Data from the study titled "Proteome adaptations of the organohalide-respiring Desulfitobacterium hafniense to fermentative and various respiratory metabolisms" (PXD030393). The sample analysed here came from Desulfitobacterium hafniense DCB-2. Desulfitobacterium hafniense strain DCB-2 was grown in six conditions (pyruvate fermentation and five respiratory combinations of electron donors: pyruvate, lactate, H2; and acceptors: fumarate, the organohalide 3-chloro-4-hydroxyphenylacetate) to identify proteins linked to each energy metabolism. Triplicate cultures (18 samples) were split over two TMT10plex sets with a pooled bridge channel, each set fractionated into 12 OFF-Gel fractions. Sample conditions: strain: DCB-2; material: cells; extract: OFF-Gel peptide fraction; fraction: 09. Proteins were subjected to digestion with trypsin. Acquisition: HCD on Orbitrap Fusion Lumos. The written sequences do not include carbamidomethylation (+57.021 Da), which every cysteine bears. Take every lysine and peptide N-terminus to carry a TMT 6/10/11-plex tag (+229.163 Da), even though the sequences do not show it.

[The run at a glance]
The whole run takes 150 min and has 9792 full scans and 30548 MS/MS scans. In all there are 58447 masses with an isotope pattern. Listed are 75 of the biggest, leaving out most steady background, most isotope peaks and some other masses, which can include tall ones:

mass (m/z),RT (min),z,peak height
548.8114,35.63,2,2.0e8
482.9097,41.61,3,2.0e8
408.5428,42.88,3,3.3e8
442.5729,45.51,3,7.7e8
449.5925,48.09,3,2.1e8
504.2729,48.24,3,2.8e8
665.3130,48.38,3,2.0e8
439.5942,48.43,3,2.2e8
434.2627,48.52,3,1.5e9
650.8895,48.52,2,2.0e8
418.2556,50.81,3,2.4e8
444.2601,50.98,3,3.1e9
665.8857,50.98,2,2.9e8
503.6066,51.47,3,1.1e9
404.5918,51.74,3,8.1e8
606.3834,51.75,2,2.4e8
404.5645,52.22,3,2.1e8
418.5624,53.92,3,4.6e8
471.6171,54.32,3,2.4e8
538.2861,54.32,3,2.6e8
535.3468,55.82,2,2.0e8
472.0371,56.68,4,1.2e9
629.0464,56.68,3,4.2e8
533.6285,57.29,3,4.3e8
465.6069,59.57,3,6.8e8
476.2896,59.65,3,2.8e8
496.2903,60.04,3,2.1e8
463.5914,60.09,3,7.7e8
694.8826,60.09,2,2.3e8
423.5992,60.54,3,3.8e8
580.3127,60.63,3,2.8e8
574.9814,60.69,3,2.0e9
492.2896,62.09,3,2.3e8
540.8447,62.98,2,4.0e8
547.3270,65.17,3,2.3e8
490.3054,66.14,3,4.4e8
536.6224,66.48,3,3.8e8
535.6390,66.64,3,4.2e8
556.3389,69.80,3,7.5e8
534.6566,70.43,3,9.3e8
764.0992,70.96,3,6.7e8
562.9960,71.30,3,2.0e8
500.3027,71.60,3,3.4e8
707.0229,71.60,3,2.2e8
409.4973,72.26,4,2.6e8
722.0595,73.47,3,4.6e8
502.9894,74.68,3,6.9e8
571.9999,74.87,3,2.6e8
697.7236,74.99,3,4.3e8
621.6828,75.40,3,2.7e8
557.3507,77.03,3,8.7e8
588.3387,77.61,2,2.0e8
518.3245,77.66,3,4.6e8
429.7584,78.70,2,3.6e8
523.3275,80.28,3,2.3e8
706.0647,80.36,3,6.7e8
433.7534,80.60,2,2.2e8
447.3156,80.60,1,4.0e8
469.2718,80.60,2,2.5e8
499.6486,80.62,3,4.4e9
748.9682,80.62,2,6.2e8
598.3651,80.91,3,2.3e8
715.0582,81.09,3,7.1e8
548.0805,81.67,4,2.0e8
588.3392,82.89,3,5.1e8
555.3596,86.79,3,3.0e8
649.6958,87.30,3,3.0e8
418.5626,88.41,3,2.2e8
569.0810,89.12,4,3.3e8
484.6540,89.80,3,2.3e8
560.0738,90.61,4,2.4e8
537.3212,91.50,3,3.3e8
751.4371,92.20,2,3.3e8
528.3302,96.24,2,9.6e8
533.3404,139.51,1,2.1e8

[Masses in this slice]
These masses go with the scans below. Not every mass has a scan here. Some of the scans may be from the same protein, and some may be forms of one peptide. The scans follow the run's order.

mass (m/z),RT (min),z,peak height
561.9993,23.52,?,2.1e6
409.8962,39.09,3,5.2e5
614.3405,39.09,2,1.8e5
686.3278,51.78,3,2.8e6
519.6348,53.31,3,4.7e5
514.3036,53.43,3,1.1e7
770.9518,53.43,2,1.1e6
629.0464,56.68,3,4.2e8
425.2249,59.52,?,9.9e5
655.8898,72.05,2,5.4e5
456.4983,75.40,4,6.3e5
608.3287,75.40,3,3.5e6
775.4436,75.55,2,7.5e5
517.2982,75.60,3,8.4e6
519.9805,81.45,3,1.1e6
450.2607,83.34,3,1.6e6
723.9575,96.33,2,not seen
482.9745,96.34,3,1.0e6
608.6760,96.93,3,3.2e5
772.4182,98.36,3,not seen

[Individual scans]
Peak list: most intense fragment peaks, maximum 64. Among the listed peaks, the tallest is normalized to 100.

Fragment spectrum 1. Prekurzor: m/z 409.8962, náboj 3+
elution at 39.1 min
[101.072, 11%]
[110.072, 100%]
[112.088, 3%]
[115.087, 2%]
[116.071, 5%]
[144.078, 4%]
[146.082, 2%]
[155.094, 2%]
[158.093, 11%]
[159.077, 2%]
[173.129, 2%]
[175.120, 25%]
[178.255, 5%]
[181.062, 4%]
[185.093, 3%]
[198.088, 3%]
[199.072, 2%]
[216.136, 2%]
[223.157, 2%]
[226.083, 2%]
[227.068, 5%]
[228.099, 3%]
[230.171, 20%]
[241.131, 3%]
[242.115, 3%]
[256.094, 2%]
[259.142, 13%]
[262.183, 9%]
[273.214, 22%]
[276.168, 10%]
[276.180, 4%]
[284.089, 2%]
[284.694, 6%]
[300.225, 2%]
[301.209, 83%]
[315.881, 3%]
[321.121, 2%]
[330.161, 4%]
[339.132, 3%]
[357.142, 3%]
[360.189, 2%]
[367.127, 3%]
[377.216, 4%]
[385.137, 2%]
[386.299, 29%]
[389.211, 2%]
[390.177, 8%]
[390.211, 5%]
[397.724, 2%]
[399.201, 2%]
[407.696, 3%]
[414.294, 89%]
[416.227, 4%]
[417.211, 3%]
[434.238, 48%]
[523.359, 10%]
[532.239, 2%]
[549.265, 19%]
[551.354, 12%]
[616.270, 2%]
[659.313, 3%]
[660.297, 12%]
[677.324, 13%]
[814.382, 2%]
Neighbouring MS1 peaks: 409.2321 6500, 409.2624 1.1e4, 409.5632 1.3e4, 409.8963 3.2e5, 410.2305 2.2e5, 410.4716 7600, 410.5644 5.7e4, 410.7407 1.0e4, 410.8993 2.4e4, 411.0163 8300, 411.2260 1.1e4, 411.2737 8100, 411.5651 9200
Ion assignments:
101.072 → Q immonium
110.072 → H immonium
112.088 → R-NH3 immonium
158.093 → y1-NH3
159.077 → int(GT)
175.120 → y1
230.171 → tag ion
259.142 → y2-NH3
273.214 → a1
276.168 → y2
276.180 → b3^2
301.209 → b1
330.161 → y6-H2O^2
360.189 → y3-NH3
377.216 → y3
386.299 → a2
389.211 → b5-NH3^2
397.724 → b5^2
407.696 → y7^2
414.294 → b2
416.227 → y4-H2O
417.211 → y4-NH3
434.238 → y4
523.359 → a3
532.239 → y5-NH3
549.265 → y5
551.354 → b3
659.313 → y6-H2O
660.297 → y6-NH3
677.324 → y6
814.382 → y7
Suggested sequence: ALHQDGTTR
Match confidence: almost certain

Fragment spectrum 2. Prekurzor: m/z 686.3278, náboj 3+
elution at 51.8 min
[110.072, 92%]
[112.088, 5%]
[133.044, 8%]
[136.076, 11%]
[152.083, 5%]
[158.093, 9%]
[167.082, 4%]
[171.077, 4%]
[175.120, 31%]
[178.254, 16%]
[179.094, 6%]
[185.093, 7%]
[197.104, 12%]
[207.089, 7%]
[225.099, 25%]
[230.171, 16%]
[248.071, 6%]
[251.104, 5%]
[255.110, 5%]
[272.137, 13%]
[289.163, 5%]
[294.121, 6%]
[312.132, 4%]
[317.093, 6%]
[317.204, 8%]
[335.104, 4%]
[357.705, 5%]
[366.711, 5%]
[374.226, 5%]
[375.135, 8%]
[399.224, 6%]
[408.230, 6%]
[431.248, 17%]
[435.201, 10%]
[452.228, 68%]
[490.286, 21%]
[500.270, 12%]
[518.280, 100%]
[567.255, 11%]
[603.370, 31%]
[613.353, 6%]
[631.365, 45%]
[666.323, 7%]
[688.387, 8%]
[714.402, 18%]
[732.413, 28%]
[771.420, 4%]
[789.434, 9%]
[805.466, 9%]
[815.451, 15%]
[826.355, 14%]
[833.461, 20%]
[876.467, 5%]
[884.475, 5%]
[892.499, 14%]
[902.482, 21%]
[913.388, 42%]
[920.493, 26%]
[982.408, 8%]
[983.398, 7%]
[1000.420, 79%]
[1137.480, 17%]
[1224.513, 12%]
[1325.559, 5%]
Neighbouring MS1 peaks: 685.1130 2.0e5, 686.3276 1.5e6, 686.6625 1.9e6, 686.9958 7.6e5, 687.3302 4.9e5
Ion assignments:
110.072 → H immonium
112.088 → R-NH3 immonium
133.044 → C(cam) immonium
136.076 → Y immonium
158.093 → y1-NH3
175.120 → y1
197.104 → int(SH-CO)
207.089 → int(SH-H2O)
225.099 → int(SH)
230.171 → tag ion
248.071 → int(SC)
272.137 → y2-NH3
289.163 → y2
294.121 → int(SHS-H2O)
312.132 → int(SHS)
317.093 → int(SSC-H2O)
317.204 → b1
335.104 → int(SSC)
374.226 → b2
375.135 → int(CVD)
431.248 → b3
435.201 → y3-NH3
452.228 → y3
490.286 → a4
500.270 → b4-H2O
518.280 → b4
567.255 → y4
603.370 → a5
613.353 → b5-H2O
631.365 → b5
666.323 → y5
714.402 → b6-H2O
732.413 → b6
805.466 → a7
815.451 → b7-H2O
826.355 → y6
833.461 → b7
892.499 → a8
902.482 → b8-H2O
913.388 → y7
920.493 → b8
982.408 → y8-H2O
983.398 → y8-NH3
1000.420 → y8
1137.480 → y9
1224.513 → y10
1325.559 → y11
Suggested sequence: SGGSITTSHSSCVDYNR
Match confidence: almost certain

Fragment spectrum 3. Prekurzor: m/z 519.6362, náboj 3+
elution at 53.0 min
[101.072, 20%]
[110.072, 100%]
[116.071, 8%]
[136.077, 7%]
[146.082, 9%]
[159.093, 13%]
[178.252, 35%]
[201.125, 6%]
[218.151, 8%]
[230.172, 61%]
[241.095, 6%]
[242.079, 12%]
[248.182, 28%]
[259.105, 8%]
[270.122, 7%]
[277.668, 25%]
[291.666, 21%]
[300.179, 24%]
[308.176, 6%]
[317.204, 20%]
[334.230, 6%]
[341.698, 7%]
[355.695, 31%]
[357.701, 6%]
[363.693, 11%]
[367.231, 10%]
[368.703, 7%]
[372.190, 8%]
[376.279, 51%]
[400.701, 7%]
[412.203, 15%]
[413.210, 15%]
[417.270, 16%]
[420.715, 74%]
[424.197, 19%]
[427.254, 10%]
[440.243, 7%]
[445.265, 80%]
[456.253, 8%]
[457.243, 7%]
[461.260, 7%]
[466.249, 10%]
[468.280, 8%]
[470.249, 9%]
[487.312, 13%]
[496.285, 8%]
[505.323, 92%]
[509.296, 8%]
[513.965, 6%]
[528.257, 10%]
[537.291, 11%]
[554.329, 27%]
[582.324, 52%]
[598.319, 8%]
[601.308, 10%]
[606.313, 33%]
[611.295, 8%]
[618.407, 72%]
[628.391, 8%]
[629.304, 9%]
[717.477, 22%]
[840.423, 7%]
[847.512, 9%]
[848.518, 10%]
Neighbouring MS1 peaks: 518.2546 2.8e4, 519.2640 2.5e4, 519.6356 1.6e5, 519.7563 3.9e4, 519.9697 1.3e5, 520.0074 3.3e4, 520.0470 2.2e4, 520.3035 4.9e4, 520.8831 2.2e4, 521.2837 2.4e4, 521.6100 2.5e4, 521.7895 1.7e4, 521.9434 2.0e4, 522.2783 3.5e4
Ion assignments: nothing assigned
Suggested sequence: no reliable match

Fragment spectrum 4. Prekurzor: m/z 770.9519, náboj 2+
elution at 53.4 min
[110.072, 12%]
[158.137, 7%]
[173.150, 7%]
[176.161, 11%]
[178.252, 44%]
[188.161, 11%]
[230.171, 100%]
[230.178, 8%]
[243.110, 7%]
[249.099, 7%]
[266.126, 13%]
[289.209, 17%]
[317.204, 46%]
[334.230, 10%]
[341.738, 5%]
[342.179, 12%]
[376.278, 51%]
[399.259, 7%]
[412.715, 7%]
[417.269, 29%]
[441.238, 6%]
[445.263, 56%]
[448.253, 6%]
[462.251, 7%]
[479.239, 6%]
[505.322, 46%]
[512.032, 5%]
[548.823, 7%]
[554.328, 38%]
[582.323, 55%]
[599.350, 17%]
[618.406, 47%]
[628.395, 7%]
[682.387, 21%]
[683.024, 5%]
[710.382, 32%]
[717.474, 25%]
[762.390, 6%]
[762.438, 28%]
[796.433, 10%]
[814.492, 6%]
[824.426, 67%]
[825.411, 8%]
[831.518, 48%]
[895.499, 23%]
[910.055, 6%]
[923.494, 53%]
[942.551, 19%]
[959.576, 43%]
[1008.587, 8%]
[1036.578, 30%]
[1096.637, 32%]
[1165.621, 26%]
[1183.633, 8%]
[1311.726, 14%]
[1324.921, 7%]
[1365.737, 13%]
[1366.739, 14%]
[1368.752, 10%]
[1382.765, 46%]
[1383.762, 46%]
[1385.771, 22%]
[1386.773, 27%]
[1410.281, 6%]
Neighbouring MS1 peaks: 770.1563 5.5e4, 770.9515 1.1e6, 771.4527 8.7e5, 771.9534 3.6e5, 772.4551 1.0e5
Ion assignments:
110.072 → H immonium
230.171 → tag ion
243.110 → int(QN)
266.126 → int(QH)
289.209 → a1
317.204 → b1
342.179 → int(QNV)
376.278 → y1
412.715 → b5^2
417.269 → a2
445.263 → b2
462.251 → b6^2
479.239 → int(HQNV)
505.322 → y2
548.823 → y7^2
554.328 → a3
582.323 → b3
618.406 → y3
682.387 → a4
710.382 → b4
717.474 → y4
762.438 → precursor-NH3^2
796.433 → a5
814.492 → y5-NH3
824.426 → b5
831.518 → y5
895.499 → a6
923.494 → b6
942.551 → y6-NH3
959.576 → y6
1008.587 → a7
1036.578 → b7
1096.637 → y7
1165.621 → b8
Suggested sequence: SQHQNVIEK
Match confidence: almost certain

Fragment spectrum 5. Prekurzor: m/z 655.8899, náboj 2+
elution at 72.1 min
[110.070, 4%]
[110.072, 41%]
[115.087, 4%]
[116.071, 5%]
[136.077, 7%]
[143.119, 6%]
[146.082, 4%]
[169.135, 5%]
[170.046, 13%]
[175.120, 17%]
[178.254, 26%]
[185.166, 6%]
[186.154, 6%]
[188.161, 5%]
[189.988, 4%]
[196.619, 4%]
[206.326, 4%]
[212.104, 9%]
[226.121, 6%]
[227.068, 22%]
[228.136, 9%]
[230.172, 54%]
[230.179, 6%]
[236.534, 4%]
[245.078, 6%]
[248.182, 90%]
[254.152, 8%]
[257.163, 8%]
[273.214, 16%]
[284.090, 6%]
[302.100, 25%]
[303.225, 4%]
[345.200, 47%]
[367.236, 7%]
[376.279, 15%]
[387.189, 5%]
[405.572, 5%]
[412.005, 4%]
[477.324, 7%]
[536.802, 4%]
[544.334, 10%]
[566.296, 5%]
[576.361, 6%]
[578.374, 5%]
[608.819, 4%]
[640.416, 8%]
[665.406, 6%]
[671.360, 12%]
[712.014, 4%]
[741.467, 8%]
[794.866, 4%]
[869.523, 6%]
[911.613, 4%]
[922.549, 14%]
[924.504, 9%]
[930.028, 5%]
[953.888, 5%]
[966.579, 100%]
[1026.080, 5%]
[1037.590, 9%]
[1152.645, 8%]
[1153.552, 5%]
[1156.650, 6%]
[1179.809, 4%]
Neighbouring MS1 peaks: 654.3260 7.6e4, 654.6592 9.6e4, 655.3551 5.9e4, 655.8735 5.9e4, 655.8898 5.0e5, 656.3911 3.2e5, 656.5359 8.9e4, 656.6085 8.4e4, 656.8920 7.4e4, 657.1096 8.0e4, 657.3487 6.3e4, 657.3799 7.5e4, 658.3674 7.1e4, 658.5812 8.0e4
Ion assignments:
175.120 → y1
230.172 → tag ion
254.152 → int(PVG)
257.163 → y2-NH3
345.200 → b1
367.236 → int(PVGI)
640.416 → y6
671.360 → b4
741.467 → y7
869.523 → y8
924.504 → b7
966.579 → y9
1037.590 → b8
Suggested sequence: DPQTPVGIVR
Match confidence: almost certain

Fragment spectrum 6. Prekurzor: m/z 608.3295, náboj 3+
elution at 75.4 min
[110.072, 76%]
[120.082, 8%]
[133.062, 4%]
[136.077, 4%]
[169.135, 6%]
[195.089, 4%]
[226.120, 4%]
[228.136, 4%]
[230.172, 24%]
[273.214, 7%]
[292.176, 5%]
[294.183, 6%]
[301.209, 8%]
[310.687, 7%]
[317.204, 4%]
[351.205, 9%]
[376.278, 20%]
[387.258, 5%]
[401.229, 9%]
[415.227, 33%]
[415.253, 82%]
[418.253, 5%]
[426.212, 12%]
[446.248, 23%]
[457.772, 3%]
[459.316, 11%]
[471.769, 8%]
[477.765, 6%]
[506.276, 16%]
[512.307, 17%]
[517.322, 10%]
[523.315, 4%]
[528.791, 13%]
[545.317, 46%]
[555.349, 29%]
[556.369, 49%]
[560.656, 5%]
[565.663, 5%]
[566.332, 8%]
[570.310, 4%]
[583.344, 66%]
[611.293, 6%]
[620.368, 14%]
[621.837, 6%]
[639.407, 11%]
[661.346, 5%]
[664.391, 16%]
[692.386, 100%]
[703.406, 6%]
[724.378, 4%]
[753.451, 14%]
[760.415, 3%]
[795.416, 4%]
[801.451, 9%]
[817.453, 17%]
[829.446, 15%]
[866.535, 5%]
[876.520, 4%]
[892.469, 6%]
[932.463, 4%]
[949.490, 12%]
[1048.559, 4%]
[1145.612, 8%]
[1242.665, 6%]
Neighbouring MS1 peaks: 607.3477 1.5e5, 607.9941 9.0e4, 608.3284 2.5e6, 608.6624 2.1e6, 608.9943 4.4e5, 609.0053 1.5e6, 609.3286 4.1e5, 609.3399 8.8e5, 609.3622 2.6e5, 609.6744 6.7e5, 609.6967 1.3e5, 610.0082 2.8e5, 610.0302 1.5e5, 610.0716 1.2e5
Ion assignments:
110.072 → H immonium
120.082 → F immonium
228.136 → int(LN)
230.172 → tag ion
310.687 → y3^2
317.204 → b1
376.278 → y1
415.227 → b5^2
418.253 → a2
446.248 → b2
459.316 → y2-CH4SO
471.769 → b6^2
517.322 → a3
523.315 → y2
528.791 → b7^2
545.317 → b3
556.369 → y3-CH4SO
620.368 → y3
664.391 → a4
692.386 → b4
703.406 → y4-CH4SO
801.451 → a5
817.453 → y5-CH4SO
829.446 → b5
Suggested sequence: SEVFHLNM[Oxidation]PM[Oxidation]K
Match confidence: almost certain

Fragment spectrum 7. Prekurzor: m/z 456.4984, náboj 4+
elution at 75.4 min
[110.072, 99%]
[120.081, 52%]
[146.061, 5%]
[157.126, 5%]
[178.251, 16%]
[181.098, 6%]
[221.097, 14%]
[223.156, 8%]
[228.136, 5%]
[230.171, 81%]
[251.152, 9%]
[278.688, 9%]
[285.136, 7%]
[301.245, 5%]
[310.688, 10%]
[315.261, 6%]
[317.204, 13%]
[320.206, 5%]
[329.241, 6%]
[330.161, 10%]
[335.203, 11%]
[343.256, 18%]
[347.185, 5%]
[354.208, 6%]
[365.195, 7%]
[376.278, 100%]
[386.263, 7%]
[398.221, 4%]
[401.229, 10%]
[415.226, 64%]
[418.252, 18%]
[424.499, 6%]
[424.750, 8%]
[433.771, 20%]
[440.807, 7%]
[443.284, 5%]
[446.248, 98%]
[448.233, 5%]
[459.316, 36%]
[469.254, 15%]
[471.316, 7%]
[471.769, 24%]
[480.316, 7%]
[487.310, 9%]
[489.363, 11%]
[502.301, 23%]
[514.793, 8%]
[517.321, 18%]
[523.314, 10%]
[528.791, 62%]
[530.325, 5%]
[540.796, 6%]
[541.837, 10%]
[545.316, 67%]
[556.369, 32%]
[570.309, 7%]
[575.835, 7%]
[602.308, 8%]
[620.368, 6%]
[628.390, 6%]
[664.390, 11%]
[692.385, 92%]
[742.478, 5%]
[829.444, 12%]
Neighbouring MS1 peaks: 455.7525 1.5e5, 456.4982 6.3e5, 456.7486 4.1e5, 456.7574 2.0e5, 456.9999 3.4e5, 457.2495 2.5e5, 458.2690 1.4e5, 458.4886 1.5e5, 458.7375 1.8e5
Same neutral mass as scan 6, in a different charge state and at about the same time. The peaks in common include scan 6's b5, b5^2, b6^2, b7^2, y1, y2, y3 and y3^2.
Ion assignments:
110.072 → H immonium
120.081 → F immonium
223.156 → int(HL-CO)
228.136 → int(LN)
230.171 → tag ion
251.152 → int(HL)
278.688 → y3-CH4SO^2
285.136 → int(FH)
310.688 → y3^2
317.204 → b1
365.195 → int(HLN)
376.278 → y1
398.221 → int(FHL)
415.226 → b5^2
418.252 → a2
446.248 → b2
459.316 → y2-CH4SO
471.769 → b6^2
517.321 → a3
523.314 → y2
528.791 → b7^2
545.316 → b3
556.369 → y3-CH4SO
602.308 → b8^2
620.368 → y3
664.390 → a4
692.385 → b4
829.444 → b5
Suggested sequence: SEVFHLNM[Oxidation]PM[Oxidation]K
Match confidence: almost certain

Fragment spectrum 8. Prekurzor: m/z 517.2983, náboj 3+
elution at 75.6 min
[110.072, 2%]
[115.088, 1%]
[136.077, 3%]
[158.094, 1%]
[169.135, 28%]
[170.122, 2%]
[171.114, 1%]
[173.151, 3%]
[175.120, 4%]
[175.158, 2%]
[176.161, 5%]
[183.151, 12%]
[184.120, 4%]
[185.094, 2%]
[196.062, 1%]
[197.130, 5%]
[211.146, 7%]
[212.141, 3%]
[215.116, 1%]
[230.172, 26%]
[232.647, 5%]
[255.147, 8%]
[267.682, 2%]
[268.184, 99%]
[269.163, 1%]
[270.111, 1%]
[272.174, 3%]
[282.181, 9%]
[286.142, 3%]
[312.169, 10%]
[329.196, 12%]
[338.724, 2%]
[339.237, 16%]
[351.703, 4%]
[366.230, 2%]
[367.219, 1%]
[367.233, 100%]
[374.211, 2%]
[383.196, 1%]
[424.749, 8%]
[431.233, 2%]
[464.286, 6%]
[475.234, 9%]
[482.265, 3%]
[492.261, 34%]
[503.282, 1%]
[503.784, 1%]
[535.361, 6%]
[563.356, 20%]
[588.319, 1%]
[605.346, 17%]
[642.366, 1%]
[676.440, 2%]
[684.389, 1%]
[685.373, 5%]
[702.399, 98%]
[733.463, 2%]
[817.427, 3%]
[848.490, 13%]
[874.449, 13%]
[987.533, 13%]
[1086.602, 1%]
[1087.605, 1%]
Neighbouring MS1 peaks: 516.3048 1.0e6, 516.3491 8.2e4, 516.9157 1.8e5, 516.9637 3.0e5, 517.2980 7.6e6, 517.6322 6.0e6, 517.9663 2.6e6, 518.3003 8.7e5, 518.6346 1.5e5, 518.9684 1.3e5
Ion assignments:
110.072 → H immonium
136.077 → Y immonium
158.094 → y1-NH3
169.135 → int(PV-CO)
171.114 → int(LG)
175.120 → y1
183.151 → int(PL-CO)
184.120 → b1^2
197.130 → int(PV)
211.146 → int(PL)
230.172 → tag ion
232.647 → b2^2
255.147 → y2-NH3
270.111 → int(GDP)
272.174 → y2
282.181 → b3^2
286.142 → int(LGD)
312.169 → y3-NH3
329.196 → y3
338.724 → b4^2
339.237 → a1
351.703 → y6^2
367.233 → b1
374.211 → int(PLY)
383.196 → int(LGDP)
424.749 → b6^2
431.233 → int(PLYG)
464.286 → b2
475.234 → y4-NH3
482.265 → int(PVLGD)
492.261 → y4
535.361 → a3
563.356 → b3
588.319 → y5-NH3
605.346 → y5
676.440 → b4
685.373 → y6-NH3
702.399 → y6
733.463 → b5
817.427 → y7
848.490 → b6
874.449 → y8
987.533 → y9
1086.602 → y10
1087.605 → y10 M+1
Suggested sequence: HPVLGDPLYGPR
Match confidence: almost certain

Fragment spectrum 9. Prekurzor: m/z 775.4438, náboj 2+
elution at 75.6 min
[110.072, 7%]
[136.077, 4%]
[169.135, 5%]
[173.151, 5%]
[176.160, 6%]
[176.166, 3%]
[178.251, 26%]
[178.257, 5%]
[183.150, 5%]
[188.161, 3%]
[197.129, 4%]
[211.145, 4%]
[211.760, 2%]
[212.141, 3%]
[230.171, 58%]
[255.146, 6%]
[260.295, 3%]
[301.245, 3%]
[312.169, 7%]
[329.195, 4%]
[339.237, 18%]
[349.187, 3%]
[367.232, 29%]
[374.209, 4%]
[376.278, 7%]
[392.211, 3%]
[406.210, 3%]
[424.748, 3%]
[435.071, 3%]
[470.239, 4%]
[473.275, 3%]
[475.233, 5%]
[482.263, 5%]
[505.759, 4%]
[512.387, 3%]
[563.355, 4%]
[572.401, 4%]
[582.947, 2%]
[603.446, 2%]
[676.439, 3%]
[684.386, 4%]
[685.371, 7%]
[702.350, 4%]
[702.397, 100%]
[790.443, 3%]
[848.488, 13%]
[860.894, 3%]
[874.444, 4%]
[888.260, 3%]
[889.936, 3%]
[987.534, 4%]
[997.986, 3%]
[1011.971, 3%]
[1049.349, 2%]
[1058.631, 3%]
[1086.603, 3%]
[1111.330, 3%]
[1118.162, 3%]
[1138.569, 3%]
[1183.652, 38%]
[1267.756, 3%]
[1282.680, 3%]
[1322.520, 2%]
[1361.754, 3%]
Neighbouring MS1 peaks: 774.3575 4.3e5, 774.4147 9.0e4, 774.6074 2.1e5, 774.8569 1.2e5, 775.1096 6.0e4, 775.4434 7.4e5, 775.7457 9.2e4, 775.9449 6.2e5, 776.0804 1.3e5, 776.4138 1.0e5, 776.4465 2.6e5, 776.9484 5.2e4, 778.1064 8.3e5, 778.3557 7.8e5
Same neutral mass as scan 8, at another charge and at about the same time. Recurring here: that scan's b4, b6, b6^2, y3, y6, y8, y9 and y10.
Ion assignments:
110.072 → H immonium
136.077 → Y immonium
169.135 → int(PV-CO)
183.150 → int(PL-CO)
197.129 → int(PV)
211.145 → int(PL)
230.171 → tag ion
255.146 → y2-NH3
312.169 → y3-NH3
329.195 → y3
339.237 → a1
367.232 → b1
374.209 → int(PLY)
424.748 → b6^2
473.275 → b7^2
475.233 → y4-NH3
482.263 → int(PVLGD)
563.355 → b3
676.439 → b4
685.371 → y6-NH3
702.397 → y6
848.488 → b6
874.444 → y8
987.534 → y9
1058.631 → b8
1086.603 → y10
1183.652 → y11
Suggested sequence: HPVLGDPLYGPR
Match confidence: almost certain

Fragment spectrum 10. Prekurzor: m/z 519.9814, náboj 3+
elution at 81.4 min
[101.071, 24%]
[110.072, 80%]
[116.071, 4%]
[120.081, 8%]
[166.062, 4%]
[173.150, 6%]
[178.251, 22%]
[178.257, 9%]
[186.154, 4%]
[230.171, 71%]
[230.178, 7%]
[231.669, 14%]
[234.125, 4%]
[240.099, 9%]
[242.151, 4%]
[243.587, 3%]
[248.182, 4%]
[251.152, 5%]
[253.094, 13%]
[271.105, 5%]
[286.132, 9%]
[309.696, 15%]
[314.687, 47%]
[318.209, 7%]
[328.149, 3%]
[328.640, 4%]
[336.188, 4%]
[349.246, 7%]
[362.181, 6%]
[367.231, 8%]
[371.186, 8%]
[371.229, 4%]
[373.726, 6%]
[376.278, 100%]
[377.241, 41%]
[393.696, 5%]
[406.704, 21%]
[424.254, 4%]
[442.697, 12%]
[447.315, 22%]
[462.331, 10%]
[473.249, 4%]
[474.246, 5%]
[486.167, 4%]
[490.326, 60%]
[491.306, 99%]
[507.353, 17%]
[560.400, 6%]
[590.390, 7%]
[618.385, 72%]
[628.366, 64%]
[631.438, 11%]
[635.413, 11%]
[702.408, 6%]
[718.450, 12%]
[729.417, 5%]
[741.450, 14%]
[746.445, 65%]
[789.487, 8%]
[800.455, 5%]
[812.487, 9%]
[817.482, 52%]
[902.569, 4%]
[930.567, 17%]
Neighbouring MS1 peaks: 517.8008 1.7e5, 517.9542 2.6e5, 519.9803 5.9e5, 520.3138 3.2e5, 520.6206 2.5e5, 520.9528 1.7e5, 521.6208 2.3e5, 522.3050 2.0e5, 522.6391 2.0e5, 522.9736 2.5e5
Ion assignments:
101.071 → Q immonium
110.072 → H immonium
120.081 → F immonium
230.171 → tag ion
242.151 → int(IQ)
251.152 → int(LH)
253.094 → int(HD)
314.687 → y3^2
349.246 → a1
371.229 → y4^2
376.278 → y1
377.241 → b1
462.331 → a2
490.326 → b2
491.306 → y2
590.390 → a3
618.385 → b3
628.366 → y3
718.450 → a4
729.417 → b4-NH3
741.450 → y4
746.445 → b4
789.487 → a5
800.455 → b5-NH3
812.487 → y5
817.482 → b5
902.569 → a6
930.567 → b6
Suggested sequence: FIQQALHDK
Match confidence: almost certain

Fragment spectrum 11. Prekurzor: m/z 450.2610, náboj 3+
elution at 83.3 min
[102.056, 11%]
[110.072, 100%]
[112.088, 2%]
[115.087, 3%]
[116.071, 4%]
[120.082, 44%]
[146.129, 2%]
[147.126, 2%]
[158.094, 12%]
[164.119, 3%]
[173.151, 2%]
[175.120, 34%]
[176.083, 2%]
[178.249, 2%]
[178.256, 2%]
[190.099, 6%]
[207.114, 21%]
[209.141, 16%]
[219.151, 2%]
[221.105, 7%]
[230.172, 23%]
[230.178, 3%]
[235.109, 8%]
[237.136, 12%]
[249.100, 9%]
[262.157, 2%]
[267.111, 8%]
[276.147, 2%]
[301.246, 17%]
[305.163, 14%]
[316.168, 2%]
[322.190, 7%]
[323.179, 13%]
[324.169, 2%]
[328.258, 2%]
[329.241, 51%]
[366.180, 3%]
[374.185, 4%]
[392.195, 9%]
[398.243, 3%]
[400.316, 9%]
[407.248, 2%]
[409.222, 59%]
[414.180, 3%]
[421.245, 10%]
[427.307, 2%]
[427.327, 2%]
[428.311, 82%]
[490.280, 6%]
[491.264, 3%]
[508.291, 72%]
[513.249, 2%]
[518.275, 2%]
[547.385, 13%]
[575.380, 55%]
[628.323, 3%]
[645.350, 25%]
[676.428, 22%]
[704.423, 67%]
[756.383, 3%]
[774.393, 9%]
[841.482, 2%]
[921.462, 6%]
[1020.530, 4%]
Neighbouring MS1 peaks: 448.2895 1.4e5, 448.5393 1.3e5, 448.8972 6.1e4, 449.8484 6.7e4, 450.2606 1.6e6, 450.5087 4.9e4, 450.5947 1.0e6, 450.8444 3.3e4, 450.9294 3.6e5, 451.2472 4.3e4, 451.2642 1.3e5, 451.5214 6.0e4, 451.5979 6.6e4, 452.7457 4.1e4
Ion assignments:
102.056 → E immonium
110.072 → H immonium
112.088 → R-NH3 immonium
120.082 → F immonium
158.094 → y1-NH3
175.120 → y1
207.114 → int(SF-CO)
209.141 → int(HV-CO)
230.172 → tag ion
235.109 → int(SF)
237.136 → int(HV)
249.100 → int(EH-H2O)
267.111 → int(EH)
301.246 → a1
305.163 → y2-NH3
322.190 → y2
323.179 → y5^2
324.169 → int(HVS)
329.241 → b1
366.180 → int(EHV)
392.195 → y3-NH3
400.316 → a2
409.222 → y3
414.180 → int(FEH)
421.245 → b5^2
428.311 → b2
490.280 → y4-H2O
491.264 → y4-NH3
508.291 → y4
513.249 → int(VFEH)
547.385 → a3
575.380 → b3
628.323 → y5-NH3
645.350 → y5
676.428 → a4
704.423 → b4
756.383 → y6-H2O
774.393 → y6
841.482 → b5
921.462 → y7
1020.530 → y8
Suggested sequence: VVFEHVSFR
Match confidence: almost certain

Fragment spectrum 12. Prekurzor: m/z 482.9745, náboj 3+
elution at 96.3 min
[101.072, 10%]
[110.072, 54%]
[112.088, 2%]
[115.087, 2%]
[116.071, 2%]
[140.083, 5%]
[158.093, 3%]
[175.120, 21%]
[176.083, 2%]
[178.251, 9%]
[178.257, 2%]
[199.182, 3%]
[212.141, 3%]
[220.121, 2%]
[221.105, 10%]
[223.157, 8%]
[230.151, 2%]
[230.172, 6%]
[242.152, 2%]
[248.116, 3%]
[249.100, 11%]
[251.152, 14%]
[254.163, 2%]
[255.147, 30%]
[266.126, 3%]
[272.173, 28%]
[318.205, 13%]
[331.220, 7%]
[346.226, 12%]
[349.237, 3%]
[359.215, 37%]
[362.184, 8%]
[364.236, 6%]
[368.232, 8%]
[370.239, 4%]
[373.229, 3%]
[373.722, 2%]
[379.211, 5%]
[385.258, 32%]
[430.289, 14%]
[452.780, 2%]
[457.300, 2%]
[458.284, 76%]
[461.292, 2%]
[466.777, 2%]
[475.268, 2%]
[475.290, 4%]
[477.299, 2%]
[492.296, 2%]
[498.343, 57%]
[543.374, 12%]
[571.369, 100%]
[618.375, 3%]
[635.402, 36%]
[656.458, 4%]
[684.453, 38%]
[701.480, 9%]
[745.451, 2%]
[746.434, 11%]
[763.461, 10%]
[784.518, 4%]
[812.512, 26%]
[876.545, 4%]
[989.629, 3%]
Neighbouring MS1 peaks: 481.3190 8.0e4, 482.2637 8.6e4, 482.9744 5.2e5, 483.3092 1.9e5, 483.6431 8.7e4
Ion assignments:
101.072 → Q immonium
110.072 → H immonium
112.088 → R-NH3 immonium
158.093 → y1-NH3
175.120 → y1
223.157 → int(HL-CO)
230.172 → tag ion
242.152 → int(LQ)
251.152 → int(HL)
254.163 → y2-H2O
255.147 → y2-NH3
266.126 → int(QH)
272.173 → y2
318.205 → y5^2
331.220 → a1
359.215 → b1
364.236 → int(HLL)
368.232 → y3-NH3
373.722 → y6-NH3^2
379.211 → int(LQH)
385.258 → y3
430.289 → a2
458.284 → b2
461.292 → int(HLLP)
466.777 → b6-NH3^2
475.290 → b6^2
477.299 → precursor-NH3^3
492.296 → int(LLQH)
498.343 → y4
543.374 → a3
571.369 → b3
618.375 → y5-NH3
635.402 → y5
656.458 → a4
684.453 → b4
746.434 → y6-NH3
763.461 → y6
784.518 → a5
812.512 → b5
876.545 → y7
989.629 → y8
Suggested sequence: EVLLQHLLPR
Match confidence: almost certain

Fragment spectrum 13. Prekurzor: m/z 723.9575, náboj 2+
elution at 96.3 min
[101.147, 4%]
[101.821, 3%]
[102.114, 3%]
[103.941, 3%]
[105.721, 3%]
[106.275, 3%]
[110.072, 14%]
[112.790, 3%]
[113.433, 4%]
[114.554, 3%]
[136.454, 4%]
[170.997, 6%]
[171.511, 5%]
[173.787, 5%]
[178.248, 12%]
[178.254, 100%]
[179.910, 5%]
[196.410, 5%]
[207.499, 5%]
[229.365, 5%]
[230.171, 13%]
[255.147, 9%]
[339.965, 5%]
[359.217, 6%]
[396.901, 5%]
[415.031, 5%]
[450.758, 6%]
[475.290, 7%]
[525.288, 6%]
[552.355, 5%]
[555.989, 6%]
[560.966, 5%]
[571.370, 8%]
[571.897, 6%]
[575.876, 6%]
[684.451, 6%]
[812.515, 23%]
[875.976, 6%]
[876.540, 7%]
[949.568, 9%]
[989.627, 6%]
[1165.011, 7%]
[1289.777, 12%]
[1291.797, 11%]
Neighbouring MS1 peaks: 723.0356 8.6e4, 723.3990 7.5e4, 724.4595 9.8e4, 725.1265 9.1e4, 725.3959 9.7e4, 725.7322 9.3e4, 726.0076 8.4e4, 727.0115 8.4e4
Same neutral mass as scan 12, in a different charge state and at about the same time. Recurring here: scan 12's b1, b3, b4, b5, b6^2, y7 and y8.
Ion assignments:
110.072 → H immonium
230.171 → tag ion
255.147 → y2-NH3
359.217 → b1
475.290 → b6^2
571.370 → b3
684.451 → b4
812.515 → b5
876.540 → y7
949.568 → b6
989.627 → y8
Suggested sequence: EVLLQHLLPR
Match confidence: almost certain

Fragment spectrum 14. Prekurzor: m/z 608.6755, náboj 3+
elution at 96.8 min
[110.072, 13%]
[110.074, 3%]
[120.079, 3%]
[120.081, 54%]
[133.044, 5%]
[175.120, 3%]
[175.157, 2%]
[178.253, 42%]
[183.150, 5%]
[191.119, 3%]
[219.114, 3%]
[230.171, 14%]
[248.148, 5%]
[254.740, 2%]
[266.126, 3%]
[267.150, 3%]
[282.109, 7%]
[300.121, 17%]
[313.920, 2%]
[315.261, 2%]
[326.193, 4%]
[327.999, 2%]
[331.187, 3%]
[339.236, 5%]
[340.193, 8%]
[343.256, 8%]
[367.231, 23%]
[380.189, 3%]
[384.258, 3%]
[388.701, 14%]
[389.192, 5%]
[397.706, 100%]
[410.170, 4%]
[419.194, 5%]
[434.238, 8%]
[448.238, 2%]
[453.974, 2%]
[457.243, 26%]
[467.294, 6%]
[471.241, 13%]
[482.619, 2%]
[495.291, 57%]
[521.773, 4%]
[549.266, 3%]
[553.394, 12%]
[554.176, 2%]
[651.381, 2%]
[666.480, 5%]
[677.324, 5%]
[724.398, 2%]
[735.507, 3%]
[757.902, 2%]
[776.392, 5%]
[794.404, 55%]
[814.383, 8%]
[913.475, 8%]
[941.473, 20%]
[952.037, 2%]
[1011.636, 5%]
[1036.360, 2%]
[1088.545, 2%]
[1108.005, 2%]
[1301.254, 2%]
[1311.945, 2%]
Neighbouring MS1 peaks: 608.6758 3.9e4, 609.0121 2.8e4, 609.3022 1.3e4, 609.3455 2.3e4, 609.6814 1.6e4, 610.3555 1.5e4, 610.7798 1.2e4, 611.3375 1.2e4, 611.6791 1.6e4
Compared with scan 1, this peptide measures about 596.34 Da heavier. Recurring here: that scan's y1, y4, y5, y6 and y7.
Ion assignments:
110.072 → H immonium
133.044 → C(cam) immonium
175.120 → y1
230.171 → tag ion
315.261 → a1
343.256 → b1
434.238 → y4
549.266 → y5
553.394 → b3
666.480 → b4
677.324 → y6
724.398 → b11^2
814.383 → y7
Suggested sequence: LPILCALHQDGTTR
Match confidence: highly likely

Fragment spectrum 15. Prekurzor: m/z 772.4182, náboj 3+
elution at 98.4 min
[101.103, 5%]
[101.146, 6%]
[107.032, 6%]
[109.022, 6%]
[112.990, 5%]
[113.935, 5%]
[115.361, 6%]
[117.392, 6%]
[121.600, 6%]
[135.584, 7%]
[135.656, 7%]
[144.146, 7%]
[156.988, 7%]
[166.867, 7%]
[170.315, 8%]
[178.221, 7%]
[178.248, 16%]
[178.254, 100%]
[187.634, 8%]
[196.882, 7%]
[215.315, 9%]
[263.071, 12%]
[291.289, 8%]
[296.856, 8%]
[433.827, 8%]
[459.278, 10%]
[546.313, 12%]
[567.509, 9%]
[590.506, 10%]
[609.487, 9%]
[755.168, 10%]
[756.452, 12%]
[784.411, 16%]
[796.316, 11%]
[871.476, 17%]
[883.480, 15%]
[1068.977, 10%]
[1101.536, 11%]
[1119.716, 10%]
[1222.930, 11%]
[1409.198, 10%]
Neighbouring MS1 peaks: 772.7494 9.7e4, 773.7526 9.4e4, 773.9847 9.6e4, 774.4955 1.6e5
Ion assignments:
459.278 → b2
546.313 → b3
756.452 → b5
784.411 → y7
871.476 → b6
883.480 → y8
Suggested sequence: TQSPIDM[Oxidation]LTTVVIGNSHTR
Match confidence: highly likely

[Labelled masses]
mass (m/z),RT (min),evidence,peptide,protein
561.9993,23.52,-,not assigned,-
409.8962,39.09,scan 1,ALHQDGTTR,"Transcriptional regulator, HxlR family (B8FXX8)"
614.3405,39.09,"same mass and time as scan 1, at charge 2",ALHQDGTTR,"Transcriptional regulator, HxlR family (B8FXX8)"
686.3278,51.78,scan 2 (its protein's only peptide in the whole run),SGGSITTSHSSCVDYNR,gatB (rests on one peptide)
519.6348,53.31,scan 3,not assigned,-
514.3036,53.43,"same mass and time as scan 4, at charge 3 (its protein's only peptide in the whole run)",SQHQNVIEK,Polysaccharide biosynthesis protein (B8FWK0) (rests on one peptide)
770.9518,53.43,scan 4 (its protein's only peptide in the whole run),SQHQNVIEK,Polysaccharide biosynthesis protein (B8FWK0) (rests on one peptide)
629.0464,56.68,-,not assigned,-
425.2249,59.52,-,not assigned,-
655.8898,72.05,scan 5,DPQTPVGIVR,Precorrin-3B C17-methyltransferase (B8G238)
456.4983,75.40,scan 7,SEVFHLNM[Oxidation]PM[Oxidation]K,menC
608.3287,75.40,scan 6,SEVFHLNM[Oxidation]PM[Oxidation]K,menC
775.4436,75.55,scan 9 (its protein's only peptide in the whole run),HPVLGDPLYGPR,Pseudouridine synthase (B8FT16) (rests on one peptide)
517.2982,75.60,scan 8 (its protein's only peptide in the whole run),HPVLGDPLYGPR,Pseudouridine synthase (B8FT16) (rests on one peptide)
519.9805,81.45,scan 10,FIQQALHDK,ABC transporter related (B8G1N5)
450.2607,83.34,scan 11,VVFEHVSFR,ABC transporter related (B8G1N5)
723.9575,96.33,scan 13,EVLLQHLLPR,menC
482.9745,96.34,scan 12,EVLLQHLLPR,menC
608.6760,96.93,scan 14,LPILCALHQDGTTR,"Transcriptional regulator, HxlR family (B8FXX8)"
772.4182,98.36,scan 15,TQSPIDM[Oxidation]LTTVVIGNSHTR,Precorrin-3B C17-methyltransferase (B8G238)

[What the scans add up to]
- Scans 1 and 14: 2 peptides of Transcriptional regulator, HxlR family (Dhaf_0014, B8FXX8). These scans cover residues 37-50 of its 121 residues.
- Scans 5 and 15: 2 peptides of Precorrin-3B C17-methyltransferase (Dhaf_1300, B8G238). These scans cover residues 194-203 and 221-239 of its 253 residues.
- Scans 6, 7, 12 and 13: 2 peptides of o-succinylbenzoate synthase (menC, B8FTZ2). These scans cover residues 6-16 and 66-75 of its 378 residues.
- Scans 10 and 11: 2 peptides of ABC transporter related (Dhaf_0341, B8G1N5). These scans cover residues 347-355 and 522-530 of its 592 residues.